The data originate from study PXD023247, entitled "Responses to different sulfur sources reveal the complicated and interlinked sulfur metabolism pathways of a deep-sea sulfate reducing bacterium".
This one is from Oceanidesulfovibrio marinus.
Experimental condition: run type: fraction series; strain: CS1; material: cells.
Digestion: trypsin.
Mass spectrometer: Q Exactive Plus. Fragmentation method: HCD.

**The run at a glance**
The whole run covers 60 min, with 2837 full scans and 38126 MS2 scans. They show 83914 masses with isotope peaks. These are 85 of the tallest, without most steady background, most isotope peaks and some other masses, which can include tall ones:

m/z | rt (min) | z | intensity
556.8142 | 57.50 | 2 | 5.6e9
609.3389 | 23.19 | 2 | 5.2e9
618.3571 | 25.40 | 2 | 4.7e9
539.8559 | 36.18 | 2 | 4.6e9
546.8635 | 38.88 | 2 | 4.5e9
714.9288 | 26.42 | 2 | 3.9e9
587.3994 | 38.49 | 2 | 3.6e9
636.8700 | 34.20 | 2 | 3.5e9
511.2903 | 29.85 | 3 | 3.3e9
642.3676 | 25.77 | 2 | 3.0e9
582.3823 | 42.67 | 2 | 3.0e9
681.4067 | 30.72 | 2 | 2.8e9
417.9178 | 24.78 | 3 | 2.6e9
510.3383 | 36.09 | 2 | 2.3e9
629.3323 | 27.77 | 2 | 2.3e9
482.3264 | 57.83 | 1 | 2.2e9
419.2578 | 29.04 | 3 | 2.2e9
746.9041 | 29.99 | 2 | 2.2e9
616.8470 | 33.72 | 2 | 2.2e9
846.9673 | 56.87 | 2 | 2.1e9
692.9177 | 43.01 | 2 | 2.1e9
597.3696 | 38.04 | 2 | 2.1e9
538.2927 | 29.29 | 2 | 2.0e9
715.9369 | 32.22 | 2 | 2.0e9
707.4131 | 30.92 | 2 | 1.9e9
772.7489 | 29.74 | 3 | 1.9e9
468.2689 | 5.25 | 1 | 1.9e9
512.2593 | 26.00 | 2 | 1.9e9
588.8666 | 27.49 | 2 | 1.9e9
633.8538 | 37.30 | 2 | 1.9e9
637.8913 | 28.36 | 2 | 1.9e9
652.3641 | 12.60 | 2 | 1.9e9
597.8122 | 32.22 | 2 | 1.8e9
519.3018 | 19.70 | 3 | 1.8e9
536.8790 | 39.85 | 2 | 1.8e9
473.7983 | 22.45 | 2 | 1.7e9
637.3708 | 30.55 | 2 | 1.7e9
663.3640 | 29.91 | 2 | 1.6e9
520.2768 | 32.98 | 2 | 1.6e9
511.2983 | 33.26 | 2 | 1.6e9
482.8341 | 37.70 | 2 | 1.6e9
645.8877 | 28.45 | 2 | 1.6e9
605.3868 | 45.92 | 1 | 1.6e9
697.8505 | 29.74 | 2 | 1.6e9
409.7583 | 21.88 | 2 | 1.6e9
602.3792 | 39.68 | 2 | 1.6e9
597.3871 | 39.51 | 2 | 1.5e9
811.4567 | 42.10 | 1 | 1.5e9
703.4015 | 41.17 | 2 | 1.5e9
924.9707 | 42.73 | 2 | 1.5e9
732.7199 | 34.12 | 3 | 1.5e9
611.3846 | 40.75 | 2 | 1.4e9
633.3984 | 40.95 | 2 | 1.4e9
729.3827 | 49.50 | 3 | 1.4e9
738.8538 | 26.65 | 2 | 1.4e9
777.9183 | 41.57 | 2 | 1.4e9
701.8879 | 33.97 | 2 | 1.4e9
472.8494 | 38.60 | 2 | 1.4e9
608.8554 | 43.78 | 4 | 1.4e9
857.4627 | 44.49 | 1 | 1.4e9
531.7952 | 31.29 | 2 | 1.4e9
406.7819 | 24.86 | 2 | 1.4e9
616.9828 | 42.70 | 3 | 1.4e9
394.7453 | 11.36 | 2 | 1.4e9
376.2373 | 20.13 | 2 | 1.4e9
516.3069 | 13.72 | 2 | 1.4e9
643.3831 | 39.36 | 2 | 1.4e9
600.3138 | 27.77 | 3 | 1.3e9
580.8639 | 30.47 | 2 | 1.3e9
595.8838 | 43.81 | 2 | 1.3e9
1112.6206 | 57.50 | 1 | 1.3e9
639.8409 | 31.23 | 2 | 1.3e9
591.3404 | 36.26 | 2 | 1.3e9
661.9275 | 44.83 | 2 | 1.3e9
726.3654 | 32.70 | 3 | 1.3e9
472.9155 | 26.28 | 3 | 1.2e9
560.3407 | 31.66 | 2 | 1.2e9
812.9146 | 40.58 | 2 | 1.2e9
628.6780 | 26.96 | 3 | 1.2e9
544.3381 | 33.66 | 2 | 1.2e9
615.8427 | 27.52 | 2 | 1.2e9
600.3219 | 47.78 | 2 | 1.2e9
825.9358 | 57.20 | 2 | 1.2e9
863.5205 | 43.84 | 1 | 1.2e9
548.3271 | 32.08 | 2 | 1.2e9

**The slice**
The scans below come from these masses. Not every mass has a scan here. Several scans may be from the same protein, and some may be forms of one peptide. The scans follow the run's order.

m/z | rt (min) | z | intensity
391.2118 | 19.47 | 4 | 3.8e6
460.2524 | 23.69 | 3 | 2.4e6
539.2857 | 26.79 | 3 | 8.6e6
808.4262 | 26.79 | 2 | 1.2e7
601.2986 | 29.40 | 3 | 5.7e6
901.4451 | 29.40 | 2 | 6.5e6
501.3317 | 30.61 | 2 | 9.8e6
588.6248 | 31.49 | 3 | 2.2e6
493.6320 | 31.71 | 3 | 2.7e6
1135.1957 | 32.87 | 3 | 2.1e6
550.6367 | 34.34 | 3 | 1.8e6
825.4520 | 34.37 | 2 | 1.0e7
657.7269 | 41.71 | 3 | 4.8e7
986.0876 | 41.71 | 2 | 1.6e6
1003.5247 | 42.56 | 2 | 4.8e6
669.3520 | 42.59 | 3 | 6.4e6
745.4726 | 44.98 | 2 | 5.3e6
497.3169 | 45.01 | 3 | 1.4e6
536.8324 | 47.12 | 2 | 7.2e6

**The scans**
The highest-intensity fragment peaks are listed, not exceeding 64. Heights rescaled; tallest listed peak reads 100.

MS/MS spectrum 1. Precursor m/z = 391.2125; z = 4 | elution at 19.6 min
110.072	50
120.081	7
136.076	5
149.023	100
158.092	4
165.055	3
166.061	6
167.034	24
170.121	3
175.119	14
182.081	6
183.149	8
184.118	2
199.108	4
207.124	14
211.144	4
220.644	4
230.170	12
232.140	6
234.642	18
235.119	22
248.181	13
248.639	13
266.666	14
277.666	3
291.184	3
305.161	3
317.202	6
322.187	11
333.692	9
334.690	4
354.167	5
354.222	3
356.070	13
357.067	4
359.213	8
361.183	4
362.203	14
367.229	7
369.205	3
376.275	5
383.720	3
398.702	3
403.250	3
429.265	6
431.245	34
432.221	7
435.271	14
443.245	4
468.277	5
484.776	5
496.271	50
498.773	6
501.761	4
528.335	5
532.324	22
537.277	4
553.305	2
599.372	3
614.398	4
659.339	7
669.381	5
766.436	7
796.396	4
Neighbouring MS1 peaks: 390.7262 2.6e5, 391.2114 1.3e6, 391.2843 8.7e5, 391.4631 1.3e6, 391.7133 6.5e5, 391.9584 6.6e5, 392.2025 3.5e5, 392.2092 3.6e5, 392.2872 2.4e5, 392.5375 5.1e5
Annotation:
- imm H, 110.072
- imm F, 120.081
- y1-NH3, 158.092
- y1, 175.119
- intact tag, 230.170
- y4^2+, 266.666
- y2-NH3, 305.161
- b1, 317.202
- y2, 322.187
- y6^2+, 383.720
- b5^2+, 398.702
- a2, 403.250
- b2, 431.245
- y3, 435.271
- y4, 532.324
- b4, 659.339
- y5, 669.381
- y6, 766.436
- b5, 796.396
Candidate peptides:
1. (tmt)-SNPMHPHPLFR (99%)
From: CTP synthase (pyrG, A0A6P1ZC07)

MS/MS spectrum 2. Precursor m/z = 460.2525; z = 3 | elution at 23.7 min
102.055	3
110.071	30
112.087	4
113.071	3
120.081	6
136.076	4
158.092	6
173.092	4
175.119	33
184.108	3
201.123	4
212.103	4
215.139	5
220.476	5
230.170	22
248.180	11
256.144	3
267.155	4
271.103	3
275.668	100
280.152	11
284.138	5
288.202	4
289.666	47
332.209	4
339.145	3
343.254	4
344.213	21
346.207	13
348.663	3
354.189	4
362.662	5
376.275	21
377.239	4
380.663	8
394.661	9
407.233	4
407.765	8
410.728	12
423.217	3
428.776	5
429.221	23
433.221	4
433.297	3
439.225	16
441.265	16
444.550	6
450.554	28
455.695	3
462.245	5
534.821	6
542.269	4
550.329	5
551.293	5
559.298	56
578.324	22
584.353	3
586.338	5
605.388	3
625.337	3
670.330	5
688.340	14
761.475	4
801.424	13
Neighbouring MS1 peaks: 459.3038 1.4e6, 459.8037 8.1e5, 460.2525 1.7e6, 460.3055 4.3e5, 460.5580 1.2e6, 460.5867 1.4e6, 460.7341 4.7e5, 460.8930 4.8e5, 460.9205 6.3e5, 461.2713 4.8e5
Annotation:
- imm E, 102.055
- imm H, 110.071
- imm R-NH3, 112.087
- y1-NH3, 158.092
- y1, 175.119
- intact tag, 230.170
- int PW-CO, 256.144
- y4^2+, 280.152
- int PW, 284.138
- b3^2+, 289.666
- b1, 344.213
- b4^2+, 346.207
- b5^2+, 410.728
- b2, 441.265
- y3, 462.245
- y4-NH3, 542.269
- a3, 550.329
- y4, 559.298
- b3, 578.324
- y5-H2O, 670.330
- y5, 688.340
- y6, 801.424
Candidate peptides:
1. (tmt)-NPHLEPWTR (99%)
From: CTP synthase (pyrG, A0A6P1ZC07)

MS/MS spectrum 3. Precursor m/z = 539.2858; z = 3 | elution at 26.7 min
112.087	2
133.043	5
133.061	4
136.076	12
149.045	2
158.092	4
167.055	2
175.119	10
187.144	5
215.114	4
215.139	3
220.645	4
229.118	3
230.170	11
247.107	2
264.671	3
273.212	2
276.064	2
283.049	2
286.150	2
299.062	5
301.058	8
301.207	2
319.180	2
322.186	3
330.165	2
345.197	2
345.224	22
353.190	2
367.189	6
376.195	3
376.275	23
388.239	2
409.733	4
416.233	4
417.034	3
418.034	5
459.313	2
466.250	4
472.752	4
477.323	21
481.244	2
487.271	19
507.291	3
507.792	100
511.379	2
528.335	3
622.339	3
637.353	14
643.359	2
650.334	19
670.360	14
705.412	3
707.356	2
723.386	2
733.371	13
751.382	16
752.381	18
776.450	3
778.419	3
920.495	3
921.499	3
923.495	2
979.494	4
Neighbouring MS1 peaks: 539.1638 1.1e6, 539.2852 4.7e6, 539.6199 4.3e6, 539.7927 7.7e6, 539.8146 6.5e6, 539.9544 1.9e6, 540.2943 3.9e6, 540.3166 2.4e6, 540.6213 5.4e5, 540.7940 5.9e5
Annotation:
- imm C(cam), 133.043
- imm Y, 136.076
- intact tag, 230.170
- y3^2+, 319.180
- int TLD, 330.165
- b1, 345.197
- y1, 376.275
- a2, 388.239
- b2, 416.233
- y2-H2O, 459.313
- y2, 477.323
- b3, 487.271
- a4, 622.339
- y3, 637.353
- b4, 650.334
- a5, 723.386
- b5-H2O, 733.371
- b5, 751.382
- y4, 752.381
- b7, 979.494
Candidate peptides:
1. (tmt)-DAAYTLDC(cam)TK(tmt) (99%)
From: NAD-dependent epimerase/dehydratase family protein (E8L03_01280, A0ABX6NAM5)

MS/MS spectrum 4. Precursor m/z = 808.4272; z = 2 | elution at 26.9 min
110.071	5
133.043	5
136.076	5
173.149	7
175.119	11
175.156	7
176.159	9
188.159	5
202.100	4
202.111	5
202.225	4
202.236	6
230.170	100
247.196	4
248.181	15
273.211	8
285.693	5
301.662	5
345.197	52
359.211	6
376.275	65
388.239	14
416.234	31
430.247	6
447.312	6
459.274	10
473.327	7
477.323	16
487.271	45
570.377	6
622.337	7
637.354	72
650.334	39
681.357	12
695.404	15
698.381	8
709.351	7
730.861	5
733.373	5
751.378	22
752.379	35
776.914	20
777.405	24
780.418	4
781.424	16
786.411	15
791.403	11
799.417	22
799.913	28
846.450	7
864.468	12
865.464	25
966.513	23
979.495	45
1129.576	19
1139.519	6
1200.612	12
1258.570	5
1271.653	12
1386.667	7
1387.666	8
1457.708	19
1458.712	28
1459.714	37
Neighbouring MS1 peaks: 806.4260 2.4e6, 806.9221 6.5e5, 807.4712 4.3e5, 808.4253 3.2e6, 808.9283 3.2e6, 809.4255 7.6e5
Same neutral mass as scan 3, at another charge and at about the same time. The peaks in common include scan 3's b3, b4, b5, b7, y1, y2, y3 and y4.
Annotation:
- imm C(cam), 133.043
- imm Y, 136.076
- intact tag, 230.170
- b1, 345.197
- y1, 376.275
- a2, 388.239
- b2, 416.234
- a3, 459.274
- y2, 477.323
- b3, 487.271
- a4, 622.337
- y3, 637.354
- b4, 650.334
- b5-H2O, 733.373
- b5, 751.378
- y4, 752.379
- parent-H2O^2+, 799.417
- parent-NH3^2+, 799.913
- b6-H2O, 846.450
- b6, 864.468
- y5, 865.464
- y6, 966.513
- b7, 979.495
- y7, 1129.576
- b8, 1139.519
- y8, 1200.612
- y9, 1271.653
Candidate peptides:
1. (tmt)-DAAYTLDC(cam)TK(tmt) (99%)
From: NAD-dependent epimerase/dehydratase family protein (E8L03_01280, A0ABX6NAM5)

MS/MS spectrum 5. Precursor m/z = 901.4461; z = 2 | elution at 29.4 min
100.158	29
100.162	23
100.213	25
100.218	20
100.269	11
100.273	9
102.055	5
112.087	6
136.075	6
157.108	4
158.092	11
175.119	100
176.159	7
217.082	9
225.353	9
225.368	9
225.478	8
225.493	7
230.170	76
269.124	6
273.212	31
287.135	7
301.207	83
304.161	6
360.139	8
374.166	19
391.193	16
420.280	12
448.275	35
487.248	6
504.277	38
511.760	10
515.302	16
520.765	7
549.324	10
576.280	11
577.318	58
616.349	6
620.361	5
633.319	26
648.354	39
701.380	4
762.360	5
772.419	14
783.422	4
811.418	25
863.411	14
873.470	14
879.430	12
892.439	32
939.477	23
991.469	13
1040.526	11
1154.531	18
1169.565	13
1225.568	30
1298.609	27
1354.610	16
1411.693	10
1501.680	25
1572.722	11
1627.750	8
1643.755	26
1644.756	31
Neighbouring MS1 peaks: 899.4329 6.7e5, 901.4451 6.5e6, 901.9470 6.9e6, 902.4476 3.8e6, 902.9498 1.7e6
Annotation:
- imm E, 102.055
- imm R-NH3, 112.087
- imm Y, 136.075
- y1-H2O, 157.108
- y1-NH3, 158.092
- y1, 175.119
- int SE, 217.082
- intact tag, 230.170
- a1, 273.212
- y2-NH3, 287.135
- b1, 301.207
- y2, 304.161
- int TEE, 360.139
- y3-NH3, 374.166
- y3, 391.193
- a2, 420.280
- b2, 448.275
- y4-NH3, 487.248
- y4, 504.277
- a3, 549.324
- b3, 577.318
- a4, 620.361
- y5, 633.319
- b4, 648.354
- y6, 762.360
- a5, 783.422
- b5, 811.418
- y7, 863.411
- parent-H2O^2+, 892.439
- b6, 939.477
- y8, 991.469
- b7, 1040.526
- y9, 1154.531
- b8, 1169.565
- y10, 1225.568
- b9, 1298.609
- y11, 1354.610
- b10, 1411.693
- y12, 1501.680
Candidate peptides:
1. (tmt)-AFEAYQTEEISER (99%)
From: CTP synthase (pyrG, A0A6P1ZC07)

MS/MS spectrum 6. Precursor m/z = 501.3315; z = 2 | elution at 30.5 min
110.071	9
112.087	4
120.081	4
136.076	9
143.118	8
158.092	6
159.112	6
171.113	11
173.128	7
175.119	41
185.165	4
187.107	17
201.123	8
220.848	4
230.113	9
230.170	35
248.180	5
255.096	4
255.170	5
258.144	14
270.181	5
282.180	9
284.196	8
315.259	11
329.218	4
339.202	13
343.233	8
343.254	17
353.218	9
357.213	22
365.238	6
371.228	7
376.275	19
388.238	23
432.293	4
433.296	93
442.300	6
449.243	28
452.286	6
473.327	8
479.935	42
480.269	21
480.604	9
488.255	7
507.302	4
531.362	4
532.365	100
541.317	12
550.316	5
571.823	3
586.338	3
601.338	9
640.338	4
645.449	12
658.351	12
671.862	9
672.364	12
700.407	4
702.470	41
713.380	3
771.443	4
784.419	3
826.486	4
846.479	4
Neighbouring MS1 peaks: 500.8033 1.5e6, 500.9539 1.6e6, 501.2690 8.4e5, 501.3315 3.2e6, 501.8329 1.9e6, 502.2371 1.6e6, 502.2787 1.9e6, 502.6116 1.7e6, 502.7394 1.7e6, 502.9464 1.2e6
Annotation:
- a2, 159.112
- b2, 187.107
- intact tag, 230.170
- int SIG, 258.144
- int GIV, 270.181
- b3-H2O, 282.180
- int IGI, 284.196
- a4, 329.218
- b4-H2O, 339.202
- b4, 357.213
- int SIGI, 371.228
- y1, 376.275
- y2, 433.296
- b5-H2O, 452.286
- y3, 532.365
- y4, 645.449
- y5, 702.470
Candidate peptides:
1. VSIGIVGK(tmt) (99%)
From: CTP synthase (pyrG, A0A6P1ZC07)

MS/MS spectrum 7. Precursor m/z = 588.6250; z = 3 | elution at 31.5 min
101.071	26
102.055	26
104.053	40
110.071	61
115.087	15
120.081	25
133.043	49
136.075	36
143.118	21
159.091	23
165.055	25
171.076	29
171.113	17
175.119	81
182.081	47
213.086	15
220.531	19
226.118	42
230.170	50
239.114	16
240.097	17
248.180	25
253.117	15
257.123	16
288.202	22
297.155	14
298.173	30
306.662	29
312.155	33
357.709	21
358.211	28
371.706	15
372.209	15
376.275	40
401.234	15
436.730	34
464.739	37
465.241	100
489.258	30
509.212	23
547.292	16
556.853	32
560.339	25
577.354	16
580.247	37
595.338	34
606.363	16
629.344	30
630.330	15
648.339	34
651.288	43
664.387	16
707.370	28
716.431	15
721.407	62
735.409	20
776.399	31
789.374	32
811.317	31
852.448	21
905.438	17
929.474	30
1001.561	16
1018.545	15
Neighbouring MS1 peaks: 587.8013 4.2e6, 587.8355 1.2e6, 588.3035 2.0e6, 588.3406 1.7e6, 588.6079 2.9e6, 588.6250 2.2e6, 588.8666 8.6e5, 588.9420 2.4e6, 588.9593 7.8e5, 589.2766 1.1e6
Annotation:
- imm Q, 101.071
- imm C(cam), 133.043
- imm Y, 136.075
- y1, 182.081
- intact tag, 230.170
- y2, 253.117
- b2, 401.234
- b4, 629.344
- b5, 789.374
Candidate peptides:
1. (tmt)-GNLDC(cam)LQQQPQAY (65%)
From: NAD-dependent epimerase/dehydratase family protein (E8L03_01280, A0ABX6NAM5), if the peptide is right

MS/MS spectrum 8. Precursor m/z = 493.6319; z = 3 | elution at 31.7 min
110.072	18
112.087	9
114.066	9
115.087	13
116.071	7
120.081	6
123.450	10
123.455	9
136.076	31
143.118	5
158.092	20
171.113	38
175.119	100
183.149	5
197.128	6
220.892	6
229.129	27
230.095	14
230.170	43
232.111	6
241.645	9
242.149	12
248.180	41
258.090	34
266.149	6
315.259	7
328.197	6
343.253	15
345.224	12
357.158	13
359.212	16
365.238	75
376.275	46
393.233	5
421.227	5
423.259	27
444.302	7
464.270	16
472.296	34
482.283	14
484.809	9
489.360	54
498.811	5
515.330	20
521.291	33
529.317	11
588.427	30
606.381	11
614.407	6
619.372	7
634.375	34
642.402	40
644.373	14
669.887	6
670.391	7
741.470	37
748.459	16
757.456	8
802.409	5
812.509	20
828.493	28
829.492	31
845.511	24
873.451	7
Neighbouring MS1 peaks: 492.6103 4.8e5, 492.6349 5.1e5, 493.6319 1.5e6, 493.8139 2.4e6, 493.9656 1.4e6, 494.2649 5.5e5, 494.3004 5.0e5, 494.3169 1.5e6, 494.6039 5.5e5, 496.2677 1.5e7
Annotation:
- imm Y, 136.076
- intact tag, 230.170
- a1, 315.259
- b1, 343.253
- int PC(cam)V, 357.158
- y1, 376.275
- y5^2+, 423.259
- y2, 489.360
- y3, 588.427
- a4, 606.381
- b4, 634.375
- y4, 748.459
- y5, 845.511
- b6-H2O, 873.451
Candidate peptides:
1. (tmt)-LGAYPC(cam)VLK(tmt) (99%)
From: CTP synthase (pyrG, A0A6P1ZC07)
Looks chimeric with: (tmt)-LEGLVAR (2+, m/z 493.81): y1 175.119, y3 345.224, b2 472.296, y5 515.330, b3 529.317, b4 642.402, y6 644.373, b5 741.470, b6 812.509

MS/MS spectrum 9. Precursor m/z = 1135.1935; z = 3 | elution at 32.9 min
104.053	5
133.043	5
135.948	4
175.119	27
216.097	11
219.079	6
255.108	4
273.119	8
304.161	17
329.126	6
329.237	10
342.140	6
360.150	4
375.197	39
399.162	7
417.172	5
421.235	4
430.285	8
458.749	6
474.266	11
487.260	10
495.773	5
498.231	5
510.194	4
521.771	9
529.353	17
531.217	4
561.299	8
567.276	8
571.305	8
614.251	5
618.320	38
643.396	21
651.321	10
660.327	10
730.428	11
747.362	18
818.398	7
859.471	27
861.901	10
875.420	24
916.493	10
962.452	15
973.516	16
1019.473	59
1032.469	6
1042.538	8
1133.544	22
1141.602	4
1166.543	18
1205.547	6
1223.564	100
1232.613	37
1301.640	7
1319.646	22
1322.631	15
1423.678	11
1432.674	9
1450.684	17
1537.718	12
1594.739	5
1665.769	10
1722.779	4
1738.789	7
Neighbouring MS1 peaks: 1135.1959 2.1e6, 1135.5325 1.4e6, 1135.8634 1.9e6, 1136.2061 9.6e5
Annotation:
- imm M, 104.053
- imm C(cam), 133.043
- y1, 175.119
- int SQ, 216.097
- int SM, 219.079
- int SQG-H2O, 255.108
- int SQG, 273.119
- y2, 304.161
- b1, 329.237
- int SQGS, 360.150
- y3, 375.197
- b2, 430.285
- y4, 474.266
- b3, 529.353
- y5, 561.299
- y6, 618.320
- b4, 643.396
- b5, 730.428
- y7, 747.362
- y8, 818.398
- b6, 859.471
- y9, 875.420
- b7, 916.493
- y10, 962.452
- b8, 973.516
- y11, 1019.473
- b9, 1133.544
- y12, 1166.543
- y13-H2O, 1205.547
- y13, 1223.564
- b10, 1232.613
- b11-H2O, 1301.640
- b11, 1319.646
- y14, 1322.631
- y15, 1423.678
- b12-H2O, 1432.674
- b12, 1450.684
- b13, 1537.718
- y17, 1594.739
- b14, 1665.769
- y19, 1738.789
Candidate peptides:
1. (tmt)-VTVNSEGGC(cam)VSMSQGSGNTVGFGSGAEGSVAER (99%)
From: DUF4189 domain-containing protein (E8L03_08530, A0ABX6NED9)

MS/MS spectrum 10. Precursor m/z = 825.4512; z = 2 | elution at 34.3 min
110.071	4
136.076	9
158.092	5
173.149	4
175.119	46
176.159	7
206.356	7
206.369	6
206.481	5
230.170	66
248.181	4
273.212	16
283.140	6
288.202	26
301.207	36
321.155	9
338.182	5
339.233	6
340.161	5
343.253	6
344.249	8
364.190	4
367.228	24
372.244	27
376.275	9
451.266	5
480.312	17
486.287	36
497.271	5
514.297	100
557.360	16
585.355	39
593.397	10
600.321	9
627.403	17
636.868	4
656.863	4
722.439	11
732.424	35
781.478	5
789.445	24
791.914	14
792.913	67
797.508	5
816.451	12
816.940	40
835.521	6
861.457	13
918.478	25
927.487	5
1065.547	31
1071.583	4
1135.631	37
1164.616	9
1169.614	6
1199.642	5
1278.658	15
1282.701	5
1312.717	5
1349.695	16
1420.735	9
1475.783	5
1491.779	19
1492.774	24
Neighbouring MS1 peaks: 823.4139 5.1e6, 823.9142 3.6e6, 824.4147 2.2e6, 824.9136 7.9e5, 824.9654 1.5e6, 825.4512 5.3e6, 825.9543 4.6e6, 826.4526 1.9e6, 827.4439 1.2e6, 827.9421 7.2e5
Annotation:
- imm Y, 136.076
- y1-NH3, 158.092
- y1, 175.119
- intact tag, 230.170
- a1, 273.212
- int PGQ, 283.140
- b1, 301.207
- y2-NH3, 321.155
- y2, 338.182
- int GPGQ, 340.161
- a2, 344.249
- b2, 372.244
- y3, 451.266
- b3, 486.287
- a4, 557.360
- b4, 585.355
- b5, 732.424
- b6, 789.445
- parent-H2O^2+, 816.451
- parent-NH3^2+, 816.940
- y7, 861.457
- y8, 918.478
- y9, 1065.547
- b9, 1071.583
- y10, 1164.616
- b10, 1199.642
- y11, 1278.658
- b11, 1312.717
- y12, 1349.695
- b12, 1475.783
Candidate peptides:
1. (tmt)-AANVFGPGQQLYR (99%)
From: NAD-dependent epimerase/dehydratase family protein (E8L03_01280, A0ABX6NAM5)

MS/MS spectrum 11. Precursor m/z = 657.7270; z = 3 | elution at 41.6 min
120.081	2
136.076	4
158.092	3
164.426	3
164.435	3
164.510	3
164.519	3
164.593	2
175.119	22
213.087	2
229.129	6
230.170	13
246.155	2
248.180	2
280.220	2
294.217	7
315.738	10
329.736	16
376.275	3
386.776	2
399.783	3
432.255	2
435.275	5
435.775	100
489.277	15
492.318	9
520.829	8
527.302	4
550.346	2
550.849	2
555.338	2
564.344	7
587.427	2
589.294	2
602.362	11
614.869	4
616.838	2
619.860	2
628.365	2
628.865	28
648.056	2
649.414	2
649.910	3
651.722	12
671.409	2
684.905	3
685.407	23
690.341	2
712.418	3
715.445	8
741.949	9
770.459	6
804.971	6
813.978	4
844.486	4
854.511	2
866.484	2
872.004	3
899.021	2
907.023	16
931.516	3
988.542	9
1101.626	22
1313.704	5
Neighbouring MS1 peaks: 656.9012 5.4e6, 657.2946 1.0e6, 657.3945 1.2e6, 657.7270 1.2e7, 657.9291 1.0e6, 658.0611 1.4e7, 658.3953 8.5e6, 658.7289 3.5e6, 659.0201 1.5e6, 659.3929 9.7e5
Annotation:
- y1-NH3, 158.092
- y1, 175.119
- int PD, 213.087
- y2-NH3, 229.129
- intact tag, 230.170
- y2, 246.155
- b1^2+, 294.217
- b2^2+, 329.736
- y4, 432.255
- b4^2+, 435.775
- y5, 489.277
- b5^2+, 492.318
- b6^2+, 520.829
- b7-H2O^2+, 555.338
- b7^2+, 564.344
- b1, 587.427
- y6, 602.362
- b8-H2O^2+, 619.860
- b8^2+, 628.865
- parent-H2O^3+, 651.722
- b9^2+, 685.407
- y7, 715.445
- b10^2+, 741.949
- b11^2+, 770.459
- b12-H2O^2+, 804.971
- b12^2+, 813.978
- y8, 844.486
- b13-H2O^2+, 854.511
- b14^2+, 899.021
- y9, 931.516
- y10, 988.542
- y11, 1101.626
- y13, 1313.704
Candidate peptides:
1. (tmt)-K(tmt)APDLGSEILGSVAR (99%)
From: DUF4189 domain-containing protein (E8L03_08530, A0ABX6NED9)

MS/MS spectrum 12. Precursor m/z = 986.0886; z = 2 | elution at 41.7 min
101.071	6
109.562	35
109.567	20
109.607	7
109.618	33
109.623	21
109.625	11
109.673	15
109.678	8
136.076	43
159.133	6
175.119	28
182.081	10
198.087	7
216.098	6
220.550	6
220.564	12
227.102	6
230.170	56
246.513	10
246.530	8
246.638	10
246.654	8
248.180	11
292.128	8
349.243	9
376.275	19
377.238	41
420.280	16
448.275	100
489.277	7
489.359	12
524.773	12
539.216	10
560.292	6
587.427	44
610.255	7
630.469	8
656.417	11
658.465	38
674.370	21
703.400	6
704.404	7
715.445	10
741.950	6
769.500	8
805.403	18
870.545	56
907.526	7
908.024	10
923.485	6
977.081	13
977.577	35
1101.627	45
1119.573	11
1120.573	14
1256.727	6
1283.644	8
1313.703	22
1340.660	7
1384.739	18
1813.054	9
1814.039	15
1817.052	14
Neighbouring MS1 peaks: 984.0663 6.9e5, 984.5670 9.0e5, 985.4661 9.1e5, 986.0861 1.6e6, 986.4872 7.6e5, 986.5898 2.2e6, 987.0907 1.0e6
The same neutral mass as scan 11, at another charge and at about the same time. Shared peaks include scan 11's b1, b10^2+, y1, y5, y7, y11 and y13.
Annotation:
- y1, 175.119
- intact tag, 230.170
- y5, 489.277
- b1, 587.427
- a2, 630.469
- b2, 658.465
- y7, 715.445
- b10^2+, 741.950
- b4, 870.545
- parent-H2O^2+, 977.081
- parent-NH3^2+, 977.577
- y11, 1101.627
- b8, 1256.727
- y13, 1313.703
- y14, 1384.739
Candidate peptides:
1. (tmt)-K(tmt)APDLGSEILGSVAR (90%)
From: DUF4189 domain-containing protein (E8L03_08530, A0ABX6NED9)

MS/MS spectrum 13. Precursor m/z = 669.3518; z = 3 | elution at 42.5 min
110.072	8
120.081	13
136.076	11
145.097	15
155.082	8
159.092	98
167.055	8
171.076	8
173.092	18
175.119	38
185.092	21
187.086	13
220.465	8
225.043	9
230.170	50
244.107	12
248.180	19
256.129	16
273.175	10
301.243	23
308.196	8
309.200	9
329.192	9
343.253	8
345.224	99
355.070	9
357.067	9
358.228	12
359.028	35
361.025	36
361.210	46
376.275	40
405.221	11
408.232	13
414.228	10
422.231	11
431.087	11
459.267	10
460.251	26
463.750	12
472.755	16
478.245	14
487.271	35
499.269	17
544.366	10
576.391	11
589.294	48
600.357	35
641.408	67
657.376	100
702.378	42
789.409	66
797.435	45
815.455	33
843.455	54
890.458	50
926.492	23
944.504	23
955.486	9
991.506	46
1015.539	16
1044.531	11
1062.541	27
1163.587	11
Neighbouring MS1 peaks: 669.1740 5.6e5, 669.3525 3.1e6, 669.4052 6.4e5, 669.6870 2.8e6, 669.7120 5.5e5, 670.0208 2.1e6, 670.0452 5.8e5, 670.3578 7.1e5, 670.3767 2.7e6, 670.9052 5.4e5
Annotation:
- int TA-CO, 145.097
- int TA-H2O, 155.082
- imm W, 159.092
- int TA, 173.092
- y1, 175.119
- intact tag, 230.170
- int GW, 244.107
- y3, 345.224
- b1, 358.228
- y4, 460.251
- b2, 487.271
- y5, 589.294
- b3, 600.357
- b4, 657.376
- y6, 702.378
- y7, 789.409
- a5, 815.455
- b5, 843.455
- y8, 890.458
- b6-H2O, 926.492
- b6, 944.504
- y9, 991.506
- b7, 1015.539
- y10-H2O, 1044.531
- y10, 1062.541
- y11, 1163.587
Candidate peptides:
1. (tmt)-QELGWTATTSLEDGIR (99%)
From: NAD-dependent epimerase/dehydratase family protein (E8L03_01280, A0ABX6NAM5)

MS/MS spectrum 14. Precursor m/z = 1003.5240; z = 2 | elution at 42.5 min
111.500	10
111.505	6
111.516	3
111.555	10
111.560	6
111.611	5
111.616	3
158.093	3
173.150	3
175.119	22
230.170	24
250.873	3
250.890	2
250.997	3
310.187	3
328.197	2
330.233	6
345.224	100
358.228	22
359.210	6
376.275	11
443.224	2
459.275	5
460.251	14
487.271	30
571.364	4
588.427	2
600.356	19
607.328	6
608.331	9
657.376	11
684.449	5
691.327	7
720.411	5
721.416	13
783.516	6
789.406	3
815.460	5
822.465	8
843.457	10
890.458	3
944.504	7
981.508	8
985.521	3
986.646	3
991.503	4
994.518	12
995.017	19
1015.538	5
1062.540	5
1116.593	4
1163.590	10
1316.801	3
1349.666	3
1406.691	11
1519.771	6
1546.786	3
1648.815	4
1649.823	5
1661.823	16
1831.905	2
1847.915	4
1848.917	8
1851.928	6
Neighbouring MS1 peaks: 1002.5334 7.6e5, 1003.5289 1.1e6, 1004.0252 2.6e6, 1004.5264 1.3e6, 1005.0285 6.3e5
Same neutral mass as scan 13, in a different charge state and at about the same time. The peaks in common include scan 13's y1, y3, y4, y7, y8, y9, y10 and y11.
Annotation:
- y1-NH3, 158.093
- y1, 175.119
- intact tag, 230.170
- y3-NH3, 328.197
- a1, 330.233
- y3, 345.224
- b1, 358.228
- y4-NH3, 443.224
- a2, 459.275
- y4, 460.251
- b2, 487.271
- b3, 600.356
- b4, 657.376
- y7, 789.406
- a5, 815.460
- b5, 843.457
- y8, 890.458
- b6, 944.504
- y9, 991.503
- parent-H2O^2+, 994.518
- parent-NH3^2+, 995.017
- b7, 1015.538
- y10, 1062.540
- b8, 1116.593
- y11, 1163.590
- y12, 1349.666
- y13, 1406.691
- y14, 1519.771
- b12, 1546.786
- y15, 1648.815
- y15 isotope, 1649.823
- b13, 1661.823
Candidate peptides:
1. (tmt)-QELGWTATTSLEDGIR (99%)
From: NAD-dependent epimerase/dehydratase family protein (E8L03_01280, A0ABX6NAM5)

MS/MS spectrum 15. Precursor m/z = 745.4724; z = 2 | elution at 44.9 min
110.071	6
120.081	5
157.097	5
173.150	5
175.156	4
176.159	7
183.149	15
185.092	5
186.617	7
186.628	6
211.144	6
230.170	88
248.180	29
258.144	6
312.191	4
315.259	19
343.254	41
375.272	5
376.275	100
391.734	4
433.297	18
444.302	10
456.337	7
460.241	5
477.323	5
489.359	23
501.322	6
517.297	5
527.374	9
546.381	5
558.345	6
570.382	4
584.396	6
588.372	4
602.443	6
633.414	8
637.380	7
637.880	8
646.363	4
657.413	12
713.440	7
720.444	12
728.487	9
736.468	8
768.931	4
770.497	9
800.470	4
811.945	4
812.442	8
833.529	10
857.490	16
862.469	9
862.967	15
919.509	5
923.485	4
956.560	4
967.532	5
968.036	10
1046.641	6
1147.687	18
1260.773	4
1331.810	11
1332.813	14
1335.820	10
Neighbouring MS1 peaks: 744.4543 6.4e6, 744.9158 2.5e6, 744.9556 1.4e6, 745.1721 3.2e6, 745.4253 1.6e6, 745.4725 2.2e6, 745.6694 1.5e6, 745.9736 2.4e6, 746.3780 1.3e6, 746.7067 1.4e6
Annotation:
- intact tag, 230.170
- int SLG, 258.144
- a1, 315.259
- b1, 343.254
- y1, 376.275
- y2, 433.297
- b2, 444.302
- b3, 501.322
- y3, 546.381
- b4, 558.345
- y4, 633.414
- b5, 657.413
- y5, 720.444
- parent-H2O^2+, 736.468
- b6, 770.497
- y6, 833.529
- y9, 1046.641
- y10, 1147.687
Candidate peptides:
1. (tmt)-ITGGVLSSLGK(tmt) (99%)
From: CTP synthase (pyrG, A0A6P1ZC07)

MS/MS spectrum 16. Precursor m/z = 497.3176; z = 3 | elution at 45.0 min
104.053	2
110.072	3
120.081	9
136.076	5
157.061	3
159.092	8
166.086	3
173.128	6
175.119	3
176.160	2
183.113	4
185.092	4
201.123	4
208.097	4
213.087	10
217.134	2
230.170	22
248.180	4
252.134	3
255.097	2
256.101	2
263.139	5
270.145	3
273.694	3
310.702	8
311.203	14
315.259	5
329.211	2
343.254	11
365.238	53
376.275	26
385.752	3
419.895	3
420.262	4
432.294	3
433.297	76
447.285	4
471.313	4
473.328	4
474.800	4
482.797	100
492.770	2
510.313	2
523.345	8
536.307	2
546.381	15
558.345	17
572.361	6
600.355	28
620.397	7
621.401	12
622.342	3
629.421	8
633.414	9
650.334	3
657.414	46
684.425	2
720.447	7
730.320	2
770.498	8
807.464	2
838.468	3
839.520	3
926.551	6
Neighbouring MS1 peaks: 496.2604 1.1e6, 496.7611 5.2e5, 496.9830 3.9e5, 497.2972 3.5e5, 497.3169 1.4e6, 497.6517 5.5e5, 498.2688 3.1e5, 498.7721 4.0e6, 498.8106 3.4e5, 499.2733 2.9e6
The same neutral mass as scan 15, in a different charge state and at about the same time. The peaks in common include that scan's b4, b5, b6, y1, y2, y3, y4 and y5.
Annotation:
- intact tag, 230.170
- y3^2+, 273.694
- a1, 315.259
- b1, 343.254
- y1, 376.275
- y2, 433.297
- a3, 473.328
- y3, 546.381
- b4, 558.345
- a5, 629.421
- y4, 633.414
- b5, 657.414
- y5, 720.447
- b6, 770.498
- b7-H2O, 839.520
- b8-H2O, 926.551
Candidate peptides:
1. (tmt)-ITGGVLSSLGK(tmt) (99%)
From: CTP synthase (pyrG, A0A6P1ZC07)

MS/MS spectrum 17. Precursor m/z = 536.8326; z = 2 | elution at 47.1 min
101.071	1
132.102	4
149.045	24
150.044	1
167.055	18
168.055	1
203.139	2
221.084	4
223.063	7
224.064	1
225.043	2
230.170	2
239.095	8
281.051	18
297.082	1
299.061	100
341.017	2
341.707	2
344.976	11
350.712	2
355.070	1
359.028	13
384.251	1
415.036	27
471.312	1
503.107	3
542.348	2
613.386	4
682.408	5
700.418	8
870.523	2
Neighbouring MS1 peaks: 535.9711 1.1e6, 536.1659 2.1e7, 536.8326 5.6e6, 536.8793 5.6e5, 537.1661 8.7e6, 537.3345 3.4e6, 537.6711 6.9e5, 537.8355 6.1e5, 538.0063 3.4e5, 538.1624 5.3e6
Annotation:
- y1, 132.102
- y2, 203.139
- intact tag, 230.170
- b3, 471.312
- b4, 542.348
- b5, 613.386
- b6-H2O, 682.408
- b6, 700.418
- b8, 870.523
Candidate peptides:
1. (tmt)-GLAAASIGAL (90%)
From: CTP synthase (pyrG, A0A6P1ZC07)

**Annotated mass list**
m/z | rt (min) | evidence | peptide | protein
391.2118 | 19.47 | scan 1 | (tmt)-SNPMHPHPLFR | pyrG
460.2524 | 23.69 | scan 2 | (tmt)-NPHLEPWTR | pyrG
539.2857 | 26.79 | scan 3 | (tmt)-DAAYTLDC(cam)TK(tmt) | NAD-dependent epimerase/dehydratase family protein (A0ABX6NAM5)
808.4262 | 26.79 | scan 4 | (tmt)-DAAYTLDC(cam)TK(tmt) | NAD-dependent epimerase/dehydratase family protein (A0ABX6NAM5)
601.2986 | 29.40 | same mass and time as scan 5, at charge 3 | (tmt)-AFEAYQTEEISER | pyrG
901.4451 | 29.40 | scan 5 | (tmt)-AFEAYQTEEISER | pyrG
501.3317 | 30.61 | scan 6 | VSIGIVGK(tmt) | pyrG
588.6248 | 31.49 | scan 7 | (tmt)-GNLDC(cam)LQQQPQAY (uncertain) | NAD-dependent epimerase/dehydratase family protein (A0ABX6NAM5), if the peptide is right
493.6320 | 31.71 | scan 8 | (tmt)-LGAYPC(cam)VLK(tmt) | pyrG
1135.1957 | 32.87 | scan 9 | (tmt)-VTVNSEGGC(cam)VSMSQGSGNTVGFGSGAEGSVAER | DUF4189 domain-containing protein (A0ABX6NED9)
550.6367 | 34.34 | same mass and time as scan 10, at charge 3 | (tmt)-AANVFGPGQQLYR | NAD-dependent epimerase/dehydratase family protein (A0ABX6NAM5)
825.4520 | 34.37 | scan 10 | (tmt)-AANVFGPGQQLYR | NAD-dependent epimerase/dehydratase family protein (A0ABX6NAM5)
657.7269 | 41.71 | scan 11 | (tmt)-K(tmt)APDLGSEILGSVAR | DUF4189 domain-containing protein (A0ABX6NED9)
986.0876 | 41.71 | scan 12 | (tmt)-K(tmt)APDLGSEILGSVAR | DUF4189 domain-containing protein (A0ABX6NED9)
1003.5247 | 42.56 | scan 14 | (tmt)-QELGWTATTSLEDGIR | NAD-dependent epimerase/dehydratase family protein (A0ABX6NAM5)
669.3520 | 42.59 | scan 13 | (tmt)-QELGWTATTSLEDGIR | NAD-dependent epimerase/dehydratase family protein (A0ABX6NAM5)
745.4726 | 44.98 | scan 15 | (tmt)-ITGGVLSSLGK(tmt) | pyrG
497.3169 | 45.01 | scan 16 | (tmt)-ITGGVLSSLGK(tmt) | pyrG
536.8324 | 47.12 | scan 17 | (tmt)-GLAAASIGAL | pyrG

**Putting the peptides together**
- Scans 1, 2, 5, 6, 8, 15, 16 and 17: 7 peptides of CTP synthase (pyrG, A0A6P1ZC07). These scans cover residues 8-28, 271-279, 291-298, 443-451, 456-468 and 522-532 of its 543 residues.
- Scans 3, 4, 10, 13 and 14: 3 peptides of NAD-dependent epimerase/dehydratase family protein (E8L03_01280, A0ABX6NAM5). These scans cover residues 180-192, 281-290 and 293-308 of its 332 residues. Scan 7 may belong here too.
- Scans 9, 11 and 12: 2 peptides of DUF4189 domain-containing protein (E8L03_08530, A0ABX6NED9). These scans cover residues 68-82 and 172-204 of its 227 residues.